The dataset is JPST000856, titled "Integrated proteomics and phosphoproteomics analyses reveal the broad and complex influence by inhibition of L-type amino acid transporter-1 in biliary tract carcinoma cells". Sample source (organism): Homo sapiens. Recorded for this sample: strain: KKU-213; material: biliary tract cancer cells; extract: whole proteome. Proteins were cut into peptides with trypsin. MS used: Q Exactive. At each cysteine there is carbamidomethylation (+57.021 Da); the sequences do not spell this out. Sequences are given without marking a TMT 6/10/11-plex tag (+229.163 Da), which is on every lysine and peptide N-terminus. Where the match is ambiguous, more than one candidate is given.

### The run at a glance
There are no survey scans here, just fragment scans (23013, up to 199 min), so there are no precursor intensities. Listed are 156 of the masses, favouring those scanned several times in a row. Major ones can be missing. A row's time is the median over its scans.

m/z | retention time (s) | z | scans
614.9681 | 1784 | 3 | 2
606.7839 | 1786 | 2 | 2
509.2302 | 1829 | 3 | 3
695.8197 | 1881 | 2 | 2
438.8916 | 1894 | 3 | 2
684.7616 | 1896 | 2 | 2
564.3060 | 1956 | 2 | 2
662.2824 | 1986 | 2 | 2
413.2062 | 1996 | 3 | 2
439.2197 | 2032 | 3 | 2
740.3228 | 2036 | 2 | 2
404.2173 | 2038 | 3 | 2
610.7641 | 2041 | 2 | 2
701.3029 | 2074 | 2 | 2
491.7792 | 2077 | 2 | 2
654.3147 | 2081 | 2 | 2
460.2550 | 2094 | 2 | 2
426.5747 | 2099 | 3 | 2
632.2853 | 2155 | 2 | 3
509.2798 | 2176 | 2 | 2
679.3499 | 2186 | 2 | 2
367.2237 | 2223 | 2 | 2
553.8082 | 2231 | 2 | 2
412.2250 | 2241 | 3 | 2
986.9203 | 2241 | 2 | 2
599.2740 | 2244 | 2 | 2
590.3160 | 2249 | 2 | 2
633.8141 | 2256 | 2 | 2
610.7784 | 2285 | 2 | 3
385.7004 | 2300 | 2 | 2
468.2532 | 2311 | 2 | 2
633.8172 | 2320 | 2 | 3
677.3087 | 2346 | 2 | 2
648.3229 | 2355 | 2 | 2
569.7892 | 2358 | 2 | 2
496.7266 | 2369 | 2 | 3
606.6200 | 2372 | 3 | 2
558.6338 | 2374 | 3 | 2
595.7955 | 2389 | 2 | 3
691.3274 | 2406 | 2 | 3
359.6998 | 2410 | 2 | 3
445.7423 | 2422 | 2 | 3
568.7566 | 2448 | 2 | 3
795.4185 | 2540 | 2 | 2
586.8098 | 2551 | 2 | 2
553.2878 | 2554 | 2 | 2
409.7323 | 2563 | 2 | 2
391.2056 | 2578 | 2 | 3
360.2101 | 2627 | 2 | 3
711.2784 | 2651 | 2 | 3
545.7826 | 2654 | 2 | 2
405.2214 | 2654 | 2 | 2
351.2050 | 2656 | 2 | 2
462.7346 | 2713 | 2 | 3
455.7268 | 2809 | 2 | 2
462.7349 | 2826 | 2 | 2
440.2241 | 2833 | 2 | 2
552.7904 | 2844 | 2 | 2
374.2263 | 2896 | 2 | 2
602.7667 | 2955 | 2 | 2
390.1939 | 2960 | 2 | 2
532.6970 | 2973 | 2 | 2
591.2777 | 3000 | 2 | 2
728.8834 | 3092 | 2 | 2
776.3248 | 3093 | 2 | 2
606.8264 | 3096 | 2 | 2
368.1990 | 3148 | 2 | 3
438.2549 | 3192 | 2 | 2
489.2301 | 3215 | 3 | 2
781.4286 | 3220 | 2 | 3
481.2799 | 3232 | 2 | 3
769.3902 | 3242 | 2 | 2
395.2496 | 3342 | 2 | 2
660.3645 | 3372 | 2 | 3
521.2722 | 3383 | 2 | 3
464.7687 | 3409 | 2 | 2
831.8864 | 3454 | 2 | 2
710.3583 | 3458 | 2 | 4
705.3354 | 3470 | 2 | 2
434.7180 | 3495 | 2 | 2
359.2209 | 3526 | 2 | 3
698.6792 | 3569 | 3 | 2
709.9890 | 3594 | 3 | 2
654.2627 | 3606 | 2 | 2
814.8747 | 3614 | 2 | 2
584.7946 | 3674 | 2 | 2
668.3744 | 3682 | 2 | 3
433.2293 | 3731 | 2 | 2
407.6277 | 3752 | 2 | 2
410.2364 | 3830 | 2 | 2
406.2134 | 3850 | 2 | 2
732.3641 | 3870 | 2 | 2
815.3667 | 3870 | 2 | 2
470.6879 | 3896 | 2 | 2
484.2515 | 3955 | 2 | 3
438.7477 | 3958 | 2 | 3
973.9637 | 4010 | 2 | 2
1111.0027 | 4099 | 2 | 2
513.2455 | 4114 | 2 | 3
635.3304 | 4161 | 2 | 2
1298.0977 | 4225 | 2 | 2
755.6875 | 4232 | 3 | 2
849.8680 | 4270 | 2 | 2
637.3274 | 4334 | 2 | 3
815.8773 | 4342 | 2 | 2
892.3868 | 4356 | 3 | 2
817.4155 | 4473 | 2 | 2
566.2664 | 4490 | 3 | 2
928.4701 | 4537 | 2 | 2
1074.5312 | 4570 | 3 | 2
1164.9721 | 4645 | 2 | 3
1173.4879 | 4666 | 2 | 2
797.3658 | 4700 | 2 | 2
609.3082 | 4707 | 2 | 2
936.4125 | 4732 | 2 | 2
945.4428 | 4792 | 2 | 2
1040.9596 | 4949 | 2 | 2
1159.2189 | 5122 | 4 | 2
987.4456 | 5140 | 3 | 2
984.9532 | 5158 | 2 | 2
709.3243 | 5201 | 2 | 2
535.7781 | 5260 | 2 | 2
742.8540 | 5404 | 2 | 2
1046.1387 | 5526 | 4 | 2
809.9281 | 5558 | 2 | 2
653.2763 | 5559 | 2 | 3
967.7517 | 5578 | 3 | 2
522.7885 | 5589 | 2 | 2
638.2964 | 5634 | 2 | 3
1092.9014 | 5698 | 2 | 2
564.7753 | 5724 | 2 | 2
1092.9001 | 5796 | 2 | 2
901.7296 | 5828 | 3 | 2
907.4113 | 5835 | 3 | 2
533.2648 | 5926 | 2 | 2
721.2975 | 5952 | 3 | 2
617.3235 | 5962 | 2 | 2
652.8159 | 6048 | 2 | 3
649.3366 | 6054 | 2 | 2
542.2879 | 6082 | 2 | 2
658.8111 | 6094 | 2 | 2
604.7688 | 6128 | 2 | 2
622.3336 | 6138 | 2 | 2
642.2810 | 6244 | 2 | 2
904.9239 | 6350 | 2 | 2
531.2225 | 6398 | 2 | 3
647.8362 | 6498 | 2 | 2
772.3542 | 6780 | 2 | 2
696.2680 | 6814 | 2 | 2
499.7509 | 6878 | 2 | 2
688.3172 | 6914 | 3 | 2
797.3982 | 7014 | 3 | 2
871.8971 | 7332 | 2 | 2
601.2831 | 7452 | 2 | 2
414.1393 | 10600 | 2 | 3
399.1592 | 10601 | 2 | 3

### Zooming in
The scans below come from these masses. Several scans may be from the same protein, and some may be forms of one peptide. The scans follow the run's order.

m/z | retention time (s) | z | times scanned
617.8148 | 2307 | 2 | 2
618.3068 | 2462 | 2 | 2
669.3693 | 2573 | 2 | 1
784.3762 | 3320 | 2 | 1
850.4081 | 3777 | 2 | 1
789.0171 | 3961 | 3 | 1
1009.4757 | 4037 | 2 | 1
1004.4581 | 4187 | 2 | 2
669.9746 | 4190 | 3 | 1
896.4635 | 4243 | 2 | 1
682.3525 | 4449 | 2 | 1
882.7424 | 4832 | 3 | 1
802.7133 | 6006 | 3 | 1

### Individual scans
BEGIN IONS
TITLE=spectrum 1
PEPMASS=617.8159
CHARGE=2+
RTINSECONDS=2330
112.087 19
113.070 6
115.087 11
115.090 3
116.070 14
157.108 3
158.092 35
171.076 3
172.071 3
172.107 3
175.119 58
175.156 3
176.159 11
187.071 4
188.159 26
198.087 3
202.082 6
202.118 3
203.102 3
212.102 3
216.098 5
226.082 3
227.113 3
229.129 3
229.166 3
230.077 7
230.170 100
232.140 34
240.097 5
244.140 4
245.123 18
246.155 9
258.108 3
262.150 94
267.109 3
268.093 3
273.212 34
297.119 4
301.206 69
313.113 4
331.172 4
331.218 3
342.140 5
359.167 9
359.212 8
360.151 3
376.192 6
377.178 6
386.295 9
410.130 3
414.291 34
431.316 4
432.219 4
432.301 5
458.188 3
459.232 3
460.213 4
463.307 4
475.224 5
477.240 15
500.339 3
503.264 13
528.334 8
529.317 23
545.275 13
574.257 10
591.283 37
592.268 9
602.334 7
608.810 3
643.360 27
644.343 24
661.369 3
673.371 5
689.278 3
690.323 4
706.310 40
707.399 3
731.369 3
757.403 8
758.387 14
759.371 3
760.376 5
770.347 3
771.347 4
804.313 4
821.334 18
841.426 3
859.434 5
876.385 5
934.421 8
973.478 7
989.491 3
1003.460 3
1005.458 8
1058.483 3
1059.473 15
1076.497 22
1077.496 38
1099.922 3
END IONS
Peak labels: 112.087 is R-NH3 immonium, 157.108 is y1-H2O, 158.092 is y1-NH3, 175.119 is y1, 230.170 is whole tag, 244.140 is y2-H2O, 245.123 is y2-NH3, 262.150 is y2, 359.167 is y3-NH3, 376.192 is y3, 459.232 is y4-H2O, 460.213 is y4-NH3, 477.240 is y4, 529.317 is b3, 574.257 is y5-NH3, 591.283 is y5, 608.810 is parent-H2O^2, 644.343 is b4, 689.278 is y6-NH3, 706.310 is y6, 758.387 is b5, 841.426 is b6-H2O, 859.434 is b6, 973.478 is b7
Assignment: VEADNTNSR, 0.60; else VEADNNTSR, 0.10
The peaks leave doubt about the order of one residue pair.

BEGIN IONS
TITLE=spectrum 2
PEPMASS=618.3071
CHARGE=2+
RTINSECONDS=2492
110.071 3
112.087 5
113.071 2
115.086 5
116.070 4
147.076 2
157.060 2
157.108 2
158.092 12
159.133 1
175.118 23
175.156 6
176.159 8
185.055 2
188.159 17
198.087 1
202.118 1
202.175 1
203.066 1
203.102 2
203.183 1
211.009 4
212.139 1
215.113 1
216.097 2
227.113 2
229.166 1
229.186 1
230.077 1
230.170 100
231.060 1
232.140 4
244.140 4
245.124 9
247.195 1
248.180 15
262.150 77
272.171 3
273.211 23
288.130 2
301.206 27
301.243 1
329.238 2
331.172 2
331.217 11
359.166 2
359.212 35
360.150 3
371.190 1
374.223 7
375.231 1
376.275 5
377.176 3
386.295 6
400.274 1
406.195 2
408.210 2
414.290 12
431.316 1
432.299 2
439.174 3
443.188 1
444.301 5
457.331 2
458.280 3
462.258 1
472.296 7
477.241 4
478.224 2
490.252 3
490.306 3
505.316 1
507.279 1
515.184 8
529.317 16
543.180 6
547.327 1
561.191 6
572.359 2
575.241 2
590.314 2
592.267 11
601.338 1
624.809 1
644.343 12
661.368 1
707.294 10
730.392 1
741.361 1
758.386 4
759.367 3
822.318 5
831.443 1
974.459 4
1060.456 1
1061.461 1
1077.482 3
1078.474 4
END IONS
Peak labels: 112.087 is R-NH3 immonium, 157.108 is y1-H2O, 158.092 is y1-NH3, 175.118 is y1, 230.170 is whole tag, 244.140 is y2-H2O, 245.124 is y2-NH3, 262.150 is y2, 301.243 is a1, 329.238 is b1, 458.280 is b2, 477.241 is y4, 529.317 is b3, 575.241 is y5-NH3, 592.267 is y5, 644.343 is b4, 707.294 is y6, 741.361 is b5-H2O, 759.367 is b5, 974.459 is b7
Assignment: VEADN[Deamidated]NTSR, 0.85; else VEADNN[Deamidated]TSR, 0.10
The doubt is over which residue is modified.
From: Chaperonin-containing T-complex member BBS12 (BBS12, Q6ZW61)

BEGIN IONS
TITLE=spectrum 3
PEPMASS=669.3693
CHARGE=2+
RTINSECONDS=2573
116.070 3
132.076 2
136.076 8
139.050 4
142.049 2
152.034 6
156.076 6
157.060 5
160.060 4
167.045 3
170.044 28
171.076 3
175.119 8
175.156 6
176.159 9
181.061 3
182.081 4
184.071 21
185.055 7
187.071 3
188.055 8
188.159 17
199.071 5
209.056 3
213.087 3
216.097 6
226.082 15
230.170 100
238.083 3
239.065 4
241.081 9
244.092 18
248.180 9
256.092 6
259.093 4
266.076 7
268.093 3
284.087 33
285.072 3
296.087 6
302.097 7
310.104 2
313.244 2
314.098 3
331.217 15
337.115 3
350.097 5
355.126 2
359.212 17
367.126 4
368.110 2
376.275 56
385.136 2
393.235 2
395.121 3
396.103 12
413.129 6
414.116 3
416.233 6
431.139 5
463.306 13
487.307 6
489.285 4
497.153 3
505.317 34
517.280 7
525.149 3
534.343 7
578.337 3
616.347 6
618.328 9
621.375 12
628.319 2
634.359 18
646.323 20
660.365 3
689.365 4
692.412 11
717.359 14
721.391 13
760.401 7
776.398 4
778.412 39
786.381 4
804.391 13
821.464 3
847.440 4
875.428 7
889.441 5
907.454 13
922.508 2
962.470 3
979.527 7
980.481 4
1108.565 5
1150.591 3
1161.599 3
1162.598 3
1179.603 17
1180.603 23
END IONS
Peak labels: 230.170 is whole tag, 331.217 is a1, 359.212 is b1, 376.275 is y1, 416.233 is b2, 463.306 is y2, 489.285 is a3, 517.280 is b3, 534.343 is y3, 618.328 is a4, 621.375 is y4, 628.319 is b4-H2O, 646.323 is b4, 660.365 is parent-H2O^2, 689.365 is a5, 692.412 is y5, 717.359 is b5, 776.398 is a6, 786.381 is b6-H2O, 804.391 is b6, 875.428 is b7, 922.508 is y7, 979.527 is y8
Assignment: EGTEASASK, 0.99
From: Signal peptide peptidase (HM13, Q8TCT9)

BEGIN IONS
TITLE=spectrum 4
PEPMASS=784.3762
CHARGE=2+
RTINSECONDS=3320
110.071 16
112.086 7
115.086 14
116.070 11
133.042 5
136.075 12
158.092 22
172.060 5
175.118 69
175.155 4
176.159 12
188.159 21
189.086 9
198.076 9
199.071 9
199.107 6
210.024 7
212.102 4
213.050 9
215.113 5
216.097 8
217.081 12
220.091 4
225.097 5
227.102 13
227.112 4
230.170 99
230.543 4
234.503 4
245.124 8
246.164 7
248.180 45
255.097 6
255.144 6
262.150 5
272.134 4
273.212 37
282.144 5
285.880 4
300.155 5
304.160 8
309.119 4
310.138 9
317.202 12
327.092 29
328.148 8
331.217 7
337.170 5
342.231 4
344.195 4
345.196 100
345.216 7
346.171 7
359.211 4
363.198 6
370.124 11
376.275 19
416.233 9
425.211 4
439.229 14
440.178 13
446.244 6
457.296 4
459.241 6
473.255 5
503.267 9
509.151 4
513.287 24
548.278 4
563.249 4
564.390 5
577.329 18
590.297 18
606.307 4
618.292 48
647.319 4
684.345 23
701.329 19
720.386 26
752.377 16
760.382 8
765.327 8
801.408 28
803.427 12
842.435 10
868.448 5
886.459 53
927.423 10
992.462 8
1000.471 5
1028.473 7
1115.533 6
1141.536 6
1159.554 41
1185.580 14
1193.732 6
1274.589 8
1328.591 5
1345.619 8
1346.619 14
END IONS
Peak labels: 112.086 is R-NH3 immonium, 158.092 is y1-NH3, 175.118 is y1, 230.170 is whole tag, 245.124 is y2-NH3, 262.150 is y2, 310.138 is internal-PET-H2O, 317.202 is a1, 328.148 is internal-PET, 345.196 is b1, 346.171 is y3-NH3, 363.198 is y3, 416.233 is b2, 503.267 is b3, 577.329 is y5, 590.297 is a4, 618.292 is b4, 701.329 is b5-CH4SO, 752.377 is parent-CH4SO^2, 765.327 is b5, 803.427 is y7, 886.459 is y8-CH4SO, 927.423 is b7-CH4SO, 1028.473 is b8-CH4SO, 1159.554 is y11-CH4SO
Assignment: N[Deamidated]ASDM[Oxidation]PETITSR, 0.99
From: Signal peptide peptidase (HM13, Q8TCT9)

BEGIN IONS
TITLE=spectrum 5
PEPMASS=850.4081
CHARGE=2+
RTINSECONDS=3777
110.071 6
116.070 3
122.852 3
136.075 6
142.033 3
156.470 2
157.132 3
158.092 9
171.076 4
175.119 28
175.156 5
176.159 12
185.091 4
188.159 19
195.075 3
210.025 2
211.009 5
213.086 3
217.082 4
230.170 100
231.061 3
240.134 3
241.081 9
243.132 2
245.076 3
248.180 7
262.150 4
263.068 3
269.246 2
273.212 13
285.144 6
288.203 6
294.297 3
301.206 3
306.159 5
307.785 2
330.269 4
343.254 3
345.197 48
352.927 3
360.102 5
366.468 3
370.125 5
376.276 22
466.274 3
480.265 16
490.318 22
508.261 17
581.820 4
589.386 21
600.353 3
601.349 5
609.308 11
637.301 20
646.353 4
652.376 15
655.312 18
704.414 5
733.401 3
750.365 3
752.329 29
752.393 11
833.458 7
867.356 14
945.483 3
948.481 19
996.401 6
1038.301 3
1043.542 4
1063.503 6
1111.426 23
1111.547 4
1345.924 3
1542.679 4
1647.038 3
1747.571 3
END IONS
Peak labels: 136.075 is Y immonium, 217.082 is internal-EN[Deamidated]-CO, 230.170 is whole tag, 231.061 is internal-N[Deamidated]D, 245.076 is internal-EN[Deamidated], 345.197 is b1, 360.102 is internal-EN[Deamidated]D, 376.276 is y1, 480.265 is a2, 490.318 is y2, 508.261 is b2, 589.386 is y3, 609.308 is a3, 637.301 is b3, 704.414 is y4, 752.329 is b4, 833.458 is y5, 867.356 is b5, 948.481 is y6, 996.401 is b6, 1063.503 is y7, 1111.426 is b7
Assignment: DYEN[Deamidated]DEDVNK, 0.99
From: Trafficking protein particle complex subunit 3 (TRAPPC3, O43617)

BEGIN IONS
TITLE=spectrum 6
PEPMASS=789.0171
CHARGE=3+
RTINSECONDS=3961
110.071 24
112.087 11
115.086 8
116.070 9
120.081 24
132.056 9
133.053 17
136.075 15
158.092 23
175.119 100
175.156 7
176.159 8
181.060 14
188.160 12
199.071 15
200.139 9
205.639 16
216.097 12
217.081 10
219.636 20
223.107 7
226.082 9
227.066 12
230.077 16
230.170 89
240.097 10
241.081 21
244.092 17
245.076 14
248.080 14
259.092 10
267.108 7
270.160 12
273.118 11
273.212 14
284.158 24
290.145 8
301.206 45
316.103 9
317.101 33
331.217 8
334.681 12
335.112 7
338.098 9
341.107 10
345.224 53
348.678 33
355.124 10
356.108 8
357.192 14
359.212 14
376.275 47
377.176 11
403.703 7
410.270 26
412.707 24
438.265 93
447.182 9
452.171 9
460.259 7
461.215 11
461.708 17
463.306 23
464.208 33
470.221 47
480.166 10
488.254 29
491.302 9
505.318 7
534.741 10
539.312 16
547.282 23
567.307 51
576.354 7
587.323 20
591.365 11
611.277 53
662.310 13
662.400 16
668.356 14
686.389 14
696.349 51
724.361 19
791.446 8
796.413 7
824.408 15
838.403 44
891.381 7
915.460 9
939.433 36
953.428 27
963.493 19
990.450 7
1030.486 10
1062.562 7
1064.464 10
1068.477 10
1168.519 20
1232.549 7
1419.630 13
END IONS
Peak labels: 110.071 is H immonium, 112.087 is R-NH3 immonium, 120.081 is F immonium, 158.092 is y1-NH3, 175.119 is y1, 199.071 is internal-ES-H2O, 216.097 is internal-SQ, 217.081 is internal-ES, 219.636 is b2^2, 227.066 is internal-DE-H2O, 230.077 is internal-DN, 230.170 is whole tag, 241.081 is internal-EE-H2O, 244.092 is internal-QD, 245.076 is internal-DE, 259.092 is internal-EE, 267.108 is internal-HE, 273.118 is y2-NH3, 273.212 is a1, 284.158 is b3^2, 290.145 is y2, 301.206 is b1, 348.678 is b4^2, 377.176 is y3, 403.703 is b5-H2O^2, 410.270 is a2, 412.707 is b5^2, 438.265 is b2, 447.182 is y4-NH3, 461.215 is b6-H2O^2, 461.708 is b6-NH3^2, 464.208 is y4, 470.221 is b6^2, 534.741 is b7^2, 539.312 is a3, 567.307 is b3, 611.277 is y5, 668.356 is a4, 696.349 is b4, 724.361 is y6, 796.413 is a5, 824.408 is b5, 838.403 is y7, 939.433 is b6, 953.428 is y8, 1064.464 is y9-NH3, 1068.477 is b7, 1168.519 is y10
Assignment: AHEEQDEESQDNLFSSDR, 0.99
From: Kinesin-like protein KIF14 (KIF14, Q15058)
Apparently also in the isolation window: EEVVGGDDSDGLR/2 at m/z 788.89, with 345.224 is y3, 488.254 is b2, 547.282 is y5, 587.323 is b3, 662.310 is y6, 686.389 is b4, 891.381 is y9, 915.460 is b7, 990.450 is y10, 1030.486 is b8, 1232.549 is b10

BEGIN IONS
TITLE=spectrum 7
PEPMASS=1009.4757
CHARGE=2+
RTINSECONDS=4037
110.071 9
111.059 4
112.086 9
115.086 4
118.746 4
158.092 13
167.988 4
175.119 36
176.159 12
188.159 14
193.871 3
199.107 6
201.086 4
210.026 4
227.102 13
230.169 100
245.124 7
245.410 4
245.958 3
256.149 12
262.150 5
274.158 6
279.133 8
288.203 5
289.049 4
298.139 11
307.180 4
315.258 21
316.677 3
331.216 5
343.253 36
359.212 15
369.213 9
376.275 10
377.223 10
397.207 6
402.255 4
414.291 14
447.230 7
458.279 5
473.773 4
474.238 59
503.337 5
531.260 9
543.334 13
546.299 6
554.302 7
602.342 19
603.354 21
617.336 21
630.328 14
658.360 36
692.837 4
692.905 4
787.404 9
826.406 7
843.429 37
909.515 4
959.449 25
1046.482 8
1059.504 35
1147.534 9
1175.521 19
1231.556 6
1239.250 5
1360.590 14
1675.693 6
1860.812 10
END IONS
Peak labels: 112.086 is R-NH3 immonium, 158.092 is y1-NH3, 175.119 is y1, 199.107 is internal-EP-CO, 201.086 is internal-AE, 227.102 is internal-EP, 230.169 is whole tag, 245.124 is y2-NH3, 262.150 is y2, 298.139 is internal-PEA, 315.258 is a1, 343.253 is b1, 397.207 is internal-PEAV, 414.291 is b2, 447.230 is y4, 543.334 is b3, 546.299 is y5, 617.336 is y6, 658.360 is b4, 787.404 is b5, 826.406 is b6-H2O, 843.429 is y8, 959.449 is b7, 1046.482 is b8, 1059.504 is y10, 1147.534 is a9, 1175.521 is b9, 1231.556 is y12, 1360.590 is y13, 1675.693 is y16
Assignment: LAEDEGDSEPEAVGQSR, 0.99
From: Tyrosine-protein kinase BAZ1B (BAZ1B, Q9UIG0)

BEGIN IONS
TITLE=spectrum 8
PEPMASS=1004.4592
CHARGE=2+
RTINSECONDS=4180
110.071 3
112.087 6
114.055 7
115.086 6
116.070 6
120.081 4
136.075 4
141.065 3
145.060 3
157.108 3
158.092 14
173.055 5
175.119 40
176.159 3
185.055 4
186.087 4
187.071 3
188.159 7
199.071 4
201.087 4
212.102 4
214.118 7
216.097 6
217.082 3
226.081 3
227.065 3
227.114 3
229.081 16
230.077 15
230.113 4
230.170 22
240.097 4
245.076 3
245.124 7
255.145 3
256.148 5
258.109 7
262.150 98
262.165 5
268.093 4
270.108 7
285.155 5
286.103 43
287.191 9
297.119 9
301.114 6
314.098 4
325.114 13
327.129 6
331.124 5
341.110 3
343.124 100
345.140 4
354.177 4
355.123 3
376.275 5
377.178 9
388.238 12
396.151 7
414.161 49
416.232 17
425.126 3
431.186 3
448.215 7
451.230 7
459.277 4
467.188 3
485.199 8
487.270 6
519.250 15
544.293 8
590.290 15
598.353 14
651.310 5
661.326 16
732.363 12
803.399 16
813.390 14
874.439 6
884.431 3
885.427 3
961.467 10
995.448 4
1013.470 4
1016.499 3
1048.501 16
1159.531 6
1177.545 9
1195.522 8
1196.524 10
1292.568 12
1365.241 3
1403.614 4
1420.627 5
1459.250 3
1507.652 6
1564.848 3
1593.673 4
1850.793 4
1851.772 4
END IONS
Peak labels: 112.087 is R-NH3 immonium, 120.081 is F immonium, 157.108 is y1-H2O, 158.092 is y1-NH3, 175.119 is y1, 230.170 is whole tag, 287.191 is b1, 388.238 is a2, 416.232 is b2, 451.230 is y3, 459.277 is a3, 487.270 is b3, 544.293 is b4, 651.310 is y5, 813.390 is b7, 884.431 is b8, 885.427 is b8 isotope, 995.448 is y8, 1013.470 is b9, 1195.522 is y10, 1196.524 is y10 isotope
Assignment: GEAGPGDAESQEAEFER, 0.99
From: Nesprin-3 (SYNE3, Q6ZMZ3)

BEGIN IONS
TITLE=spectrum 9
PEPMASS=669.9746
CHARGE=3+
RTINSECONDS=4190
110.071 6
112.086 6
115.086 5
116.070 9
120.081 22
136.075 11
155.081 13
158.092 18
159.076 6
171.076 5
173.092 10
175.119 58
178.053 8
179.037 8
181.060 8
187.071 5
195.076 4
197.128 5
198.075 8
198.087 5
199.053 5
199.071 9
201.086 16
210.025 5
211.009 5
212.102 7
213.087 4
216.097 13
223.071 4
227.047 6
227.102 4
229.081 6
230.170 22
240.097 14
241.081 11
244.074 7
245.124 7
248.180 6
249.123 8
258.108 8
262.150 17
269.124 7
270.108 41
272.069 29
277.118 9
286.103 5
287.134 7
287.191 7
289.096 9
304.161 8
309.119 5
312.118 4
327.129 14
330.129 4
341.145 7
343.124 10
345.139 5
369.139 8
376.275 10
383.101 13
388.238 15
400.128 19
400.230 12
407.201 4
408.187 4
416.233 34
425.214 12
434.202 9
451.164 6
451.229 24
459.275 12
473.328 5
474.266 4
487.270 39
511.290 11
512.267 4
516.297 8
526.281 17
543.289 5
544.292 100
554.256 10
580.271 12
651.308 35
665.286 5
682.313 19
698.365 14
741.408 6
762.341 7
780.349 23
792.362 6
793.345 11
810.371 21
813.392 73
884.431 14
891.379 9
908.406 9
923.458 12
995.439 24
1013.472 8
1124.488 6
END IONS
Same neutral mass as scan 8, in a different charge state and at about the same time. Recurring here: that scan's b4, b7, b8, b9, y1, y3, y5 and y8.
Peak labels: 112.086 is R-NH3 immonium, 120.081 is F immonium, 155.081 is internal-GP, 158.092 is y1-NH3, 159.076 is internal-DA-CO, 173.092 is internal-EA-CO, 175.119 is y1, 187.071 is internal-DA, 198.087 is internal-SQ-H2O, 201.086 is internal-EA, 212.102 is internal-GPG, 216.097 is internal-SQ, 230.170 is whole tag, 240.097 is internal-QE-H2O, 249.123 is internal-EF-CO, 258.108 is internal-QE, 270.108 is internal-PGD, 277.118 is internal-EF, 287.134 is y2-NH3, 287.191 is b1, 304.161 is y2, 312.118 is internal-EAE-H2O, 327.129 is internal-GPGD, 330.129 is internal-EAE, 341.145 is internal-PGDA, 345.139 is internal-ESQ, 388.238 is a2, 416.233 is b2, 434.202 is y3-NH3, 451.229 is y3, 459.275 is a3, 487.270 is b3, 516.297 is a4, 526.281 is b4-H2O, 544.292 is b4, 580.271 is y4, 651.308 is y5, 698.365 is b6, 762.341 is y6-H2O, 780.349 is y6, 813.392 is b7, 884.431 is b8, 891.379 is y7-NH3, 908.406 is y7, 995.439 is y8, 1013.472 is b9, 1124.488 is y9
Assignment: GEAGPGDAESQEAEFER, 0.99
From: Nesprin-3 (SYNE3, Q6ZMZ3)

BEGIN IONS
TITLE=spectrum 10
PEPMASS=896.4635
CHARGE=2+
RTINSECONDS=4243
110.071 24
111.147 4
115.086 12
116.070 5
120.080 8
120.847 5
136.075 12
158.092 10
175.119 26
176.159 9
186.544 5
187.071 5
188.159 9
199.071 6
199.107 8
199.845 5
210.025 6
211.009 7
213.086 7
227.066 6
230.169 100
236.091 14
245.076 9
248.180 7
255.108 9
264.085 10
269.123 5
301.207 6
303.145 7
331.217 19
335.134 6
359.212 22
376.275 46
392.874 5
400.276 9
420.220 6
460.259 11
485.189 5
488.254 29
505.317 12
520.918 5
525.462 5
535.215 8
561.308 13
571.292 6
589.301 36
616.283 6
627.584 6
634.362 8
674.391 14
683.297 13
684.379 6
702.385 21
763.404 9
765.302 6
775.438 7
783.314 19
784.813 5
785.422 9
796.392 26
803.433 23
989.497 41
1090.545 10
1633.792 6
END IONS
Peak labels: 230.169 is whole tag, 331.217 is a1, 359.212 is b1, 376.275 is y1, 460.259 is a2, 485.189 is internal-PEEE, 488.254 is b2, 505.317 is y2, 561.308 is a3, 571.292 is b3-H2O, 589.301 is b3, 634.362 is y3, 674.391 is a4, 684.379 is b4-H2O, 702.385 is b4, 763.404 is y4, 775.438 is a5, 785.422 is b5-H2O, 803.433 is b5, 989.497 is y6, 1090.545 is y7
Assignment: EETLTPEEEEK, 0.99
From: Protein FosB (FOSB, P53539)

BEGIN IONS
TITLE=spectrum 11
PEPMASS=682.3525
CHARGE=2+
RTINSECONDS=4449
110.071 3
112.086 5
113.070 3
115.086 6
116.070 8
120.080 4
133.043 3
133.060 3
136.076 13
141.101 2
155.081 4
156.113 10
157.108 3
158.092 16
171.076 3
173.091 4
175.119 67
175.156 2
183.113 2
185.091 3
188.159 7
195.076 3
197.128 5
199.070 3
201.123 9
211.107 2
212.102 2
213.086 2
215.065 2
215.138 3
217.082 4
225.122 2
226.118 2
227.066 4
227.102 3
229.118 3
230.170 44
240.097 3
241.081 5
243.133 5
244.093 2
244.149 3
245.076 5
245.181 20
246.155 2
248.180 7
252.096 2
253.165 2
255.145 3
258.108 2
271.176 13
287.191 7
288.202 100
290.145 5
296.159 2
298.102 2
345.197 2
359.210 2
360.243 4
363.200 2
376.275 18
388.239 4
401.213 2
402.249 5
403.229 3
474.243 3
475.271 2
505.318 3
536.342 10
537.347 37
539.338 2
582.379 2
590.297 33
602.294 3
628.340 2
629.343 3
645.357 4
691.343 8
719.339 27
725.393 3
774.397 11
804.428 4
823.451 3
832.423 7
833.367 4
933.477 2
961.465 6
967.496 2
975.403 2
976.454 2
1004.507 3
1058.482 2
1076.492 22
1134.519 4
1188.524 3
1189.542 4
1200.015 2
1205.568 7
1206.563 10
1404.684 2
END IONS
Peak labels: 112.086 is R-NH3 immonium, 157.108 is y1-H2O, 158.092 is y1-NH3, 175.119 is y1, 201.123 is internal-DL-CO, 215.138 is internal-EL-CO, 217.082 is internal-DE-CO, 225.122 is internal-EL-H2O, 227.066 is internal-DE-H2O, 229.118 is internal-DL, 230.170 is whole tag, 243.133 is internal-EL, 245.076 is internal-DE, 271.176 is y2-NH3, 287.191 is b1, 288.202 is y2, 360.243 is a2, 388.239 is b2, 403.229 is y3, 475.271 is b3, 590.297 is b4, 645.357 is y5, 691.343 is a5, 719.339 is b5, 774.397 is y6, 804.428 is a6, 832.423 is b6, 933.477 is a7, 961.465 is b7, 976.454 is y8, 1058.482 is b8-H2O, 1076.492 is b8
Assignment: GTSDELEDLR, 0.90
From: Nesprin-3 (SYNE3, Q6ZMZ3)

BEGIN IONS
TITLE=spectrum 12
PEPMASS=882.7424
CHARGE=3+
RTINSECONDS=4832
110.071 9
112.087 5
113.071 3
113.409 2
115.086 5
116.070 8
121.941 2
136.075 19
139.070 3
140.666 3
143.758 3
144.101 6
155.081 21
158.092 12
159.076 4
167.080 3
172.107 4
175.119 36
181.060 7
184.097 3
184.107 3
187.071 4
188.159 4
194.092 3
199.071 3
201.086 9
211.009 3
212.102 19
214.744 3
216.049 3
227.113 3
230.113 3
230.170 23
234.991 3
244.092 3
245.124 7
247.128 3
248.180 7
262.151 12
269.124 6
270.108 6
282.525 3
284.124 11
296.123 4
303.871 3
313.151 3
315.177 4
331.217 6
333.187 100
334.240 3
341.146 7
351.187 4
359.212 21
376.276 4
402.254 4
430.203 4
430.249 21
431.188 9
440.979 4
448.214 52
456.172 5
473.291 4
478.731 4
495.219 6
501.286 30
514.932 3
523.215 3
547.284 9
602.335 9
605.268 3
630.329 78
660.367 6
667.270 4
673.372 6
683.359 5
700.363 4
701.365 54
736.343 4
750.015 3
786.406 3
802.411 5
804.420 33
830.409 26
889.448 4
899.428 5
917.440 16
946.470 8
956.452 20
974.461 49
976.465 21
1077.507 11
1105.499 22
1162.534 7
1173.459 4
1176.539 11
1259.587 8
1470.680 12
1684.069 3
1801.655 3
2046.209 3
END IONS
Peak labels: 112.087 is R-NH3 immonium, 155.081 is internal-PG, 158.092 is y1-NH3, 159.076 is internal-AS, 175.119 is y1, 187.071 is internal-GE, 201.086 is internal-AE, 212.102 is internal-PGG, 230.170 is whole tag, 244.092 is internal-GEG, 245.124 is y2-NH3, 262.151 is y2, 269.124 is internal-GGPG, 284.124 is internal-PGE, 315.177 is y3-H2O, 331.217 is a1, 333.187 is y3, 341.146 is internal-GPGE, 359.212 is b1, 402.254 is a2, 430.203 is y4-H2O, 430.249 is b2, 431.188 is y4-NH3, 448.214 is y4, 456.172 is internal-PGEGD, 473.291 is a3, 495.219 is internal-PGGPGE, 501.286 is b3, 547.284 is y5, 602.335 is a4, 630.329 is b4, 660.367 is y6, 673.372 is a5, 683.359 is b5-H2O, 701.365 is b5, 786.406 is y8-H2O, 802.411 is a6, 804.420 is y8, 830.409 is b6, 889.448 is a7, 899.428 is b7-H2O, 917.440 is b7, 946.470 is a8, 956.452 is b8-H2O, 974.461 is b8, 976.465 is y10, 1077.507 is a9, 1105.499 is b9, 1162.534 is y12, 1176.539 is b10, 1259.587 is y13, 1470.680 is y16
Assignment: EAAEAESGMAPGGPGEGDGSLVN[Deamidated]ASR, 0.99
From: Isoform 2 of ATP-dependent RNA helicase DHX30 (DHX30, Q7L2E3-2)

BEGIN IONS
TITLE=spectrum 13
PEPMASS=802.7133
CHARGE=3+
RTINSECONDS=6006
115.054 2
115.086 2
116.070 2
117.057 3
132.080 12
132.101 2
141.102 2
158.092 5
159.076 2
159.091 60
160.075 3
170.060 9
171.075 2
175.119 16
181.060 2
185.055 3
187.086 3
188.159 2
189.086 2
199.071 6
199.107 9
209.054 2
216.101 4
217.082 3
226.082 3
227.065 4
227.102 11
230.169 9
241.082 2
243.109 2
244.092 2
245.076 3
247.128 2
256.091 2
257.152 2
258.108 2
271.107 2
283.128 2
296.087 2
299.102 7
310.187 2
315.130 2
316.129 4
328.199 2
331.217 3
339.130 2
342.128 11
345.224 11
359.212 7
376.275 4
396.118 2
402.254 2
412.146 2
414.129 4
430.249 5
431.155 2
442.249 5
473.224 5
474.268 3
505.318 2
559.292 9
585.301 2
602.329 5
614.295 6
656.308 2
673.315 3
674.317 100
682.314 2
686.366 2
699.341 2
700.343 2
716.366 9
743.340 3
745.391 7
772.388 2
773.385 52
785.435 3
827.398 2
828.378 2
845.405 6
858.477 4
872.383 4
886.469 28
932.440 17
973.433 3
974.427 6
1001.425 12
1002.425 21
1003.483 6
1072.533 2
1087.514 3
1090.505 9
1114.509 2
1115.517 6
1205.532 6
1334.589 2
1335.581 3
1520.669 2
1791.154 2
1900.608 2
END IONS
Peak labels: 158.092 is y1-NH3, 159.076 is internal-SA, 159.091 is W immonium, 175.119 is y1, 189.086 is internal-SE-CO, 199.071 is internal-SE-H2O, 217.082 is internal-SE, 226.082 is internal-EN-H2O, 227.065 is internal-ED-H2O, 230.169 is whole tag, 243.109 is internal-NQ, 244.092 is internal-EN, 245.076 is internal-ED, 258.108 is internal-QE, 315.130 is internal-QEG, 316.129 is internal-WE, 328.199 is y3-NH3, 331.217 is a1, 345.224 is y3, 359.212 is b1, 402.254 is a2, 430.249 is b2, 431.155 is internal-WED, 474.268 is y4, 559.292 is b3, 585.301 is y5-NH3, 602.329 is y5, 656.308 is b4-H2O, 674.317 is b4, 699.341 is y6-NH3, 716.366 is y6, 745.391 is a5, 773.385 is b5, 827.398 is y7-H2O, 828.378 is y7-NH3, 845.405 is y7, 858.477 is a6, 886.469 is b6, 932.440 is y8, 1003.483 is y9, 1090.505 is y10, 1205.532 is y11, 1334.589 is y12, 1520.669 is y13
Assignment: EAEDVIWEDSASENQEGLR, 0.99
From: Ribonuclease H2 subunit A (RNASEH2A, O75792)

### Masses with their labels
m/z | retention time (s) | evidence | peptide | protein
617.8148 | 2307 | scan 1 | VEADNTNSR (uncertain) | -
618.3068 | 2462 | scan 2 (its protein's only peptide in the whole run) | VEADN[Deamidated]NTSR (site uncertain) | BBS12 (rests on one peptide)
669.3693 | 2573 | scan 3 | EGTEASASK | HM13
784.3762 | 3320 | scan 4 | N[Deamidated]ASDM[Oxidation]PETITSR | HM13
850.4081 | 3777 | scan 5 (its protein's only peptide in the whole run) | DYEN[Deamidated]DEDVNK | TRAPPC3 (rests on one peptide)
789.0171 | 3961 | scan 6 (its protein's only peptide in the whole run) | AHEEQDEESQDNLFSSDR | KIF14 (rests on one peptide)
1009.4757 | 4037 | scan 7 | LAEDEGDSEPEAVGQSR | BAZ1B
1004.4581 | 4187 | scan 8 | GEAGPGDAESQEAEFER | SYNE3
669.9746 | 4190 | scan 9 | GEAGPGDAESQEAEFER | SYNE3
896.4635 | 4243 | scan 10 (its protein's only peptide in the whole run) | EETLTPEEEEK | FOSB (rests on one peptide)
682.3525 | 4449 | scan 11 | GTSDELEDLR | SYNE3
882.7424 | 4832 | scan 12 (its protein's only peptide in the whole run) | EAAEAESGMAPGGPGEGDGSLVN[Deamidated]ASR | DHX30 (rests on one peptide)
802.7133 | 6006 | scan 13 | EAEDVIWEDSASENQEGLR | RNASEH2A

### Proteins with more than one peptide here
- Scans 3 and 4: 2 peptides of Signal peptide peptidase (HM13, Q8TCT9). These scans cover residues 62-73 and 362-370 of its 377 residues.
- Scans 8, 9 and 11: 2 peptides of Nesprin-3 (SYNE3, Q6ZMZ3). These scans cover residues 676-692 and 870-879 of its 975 residues.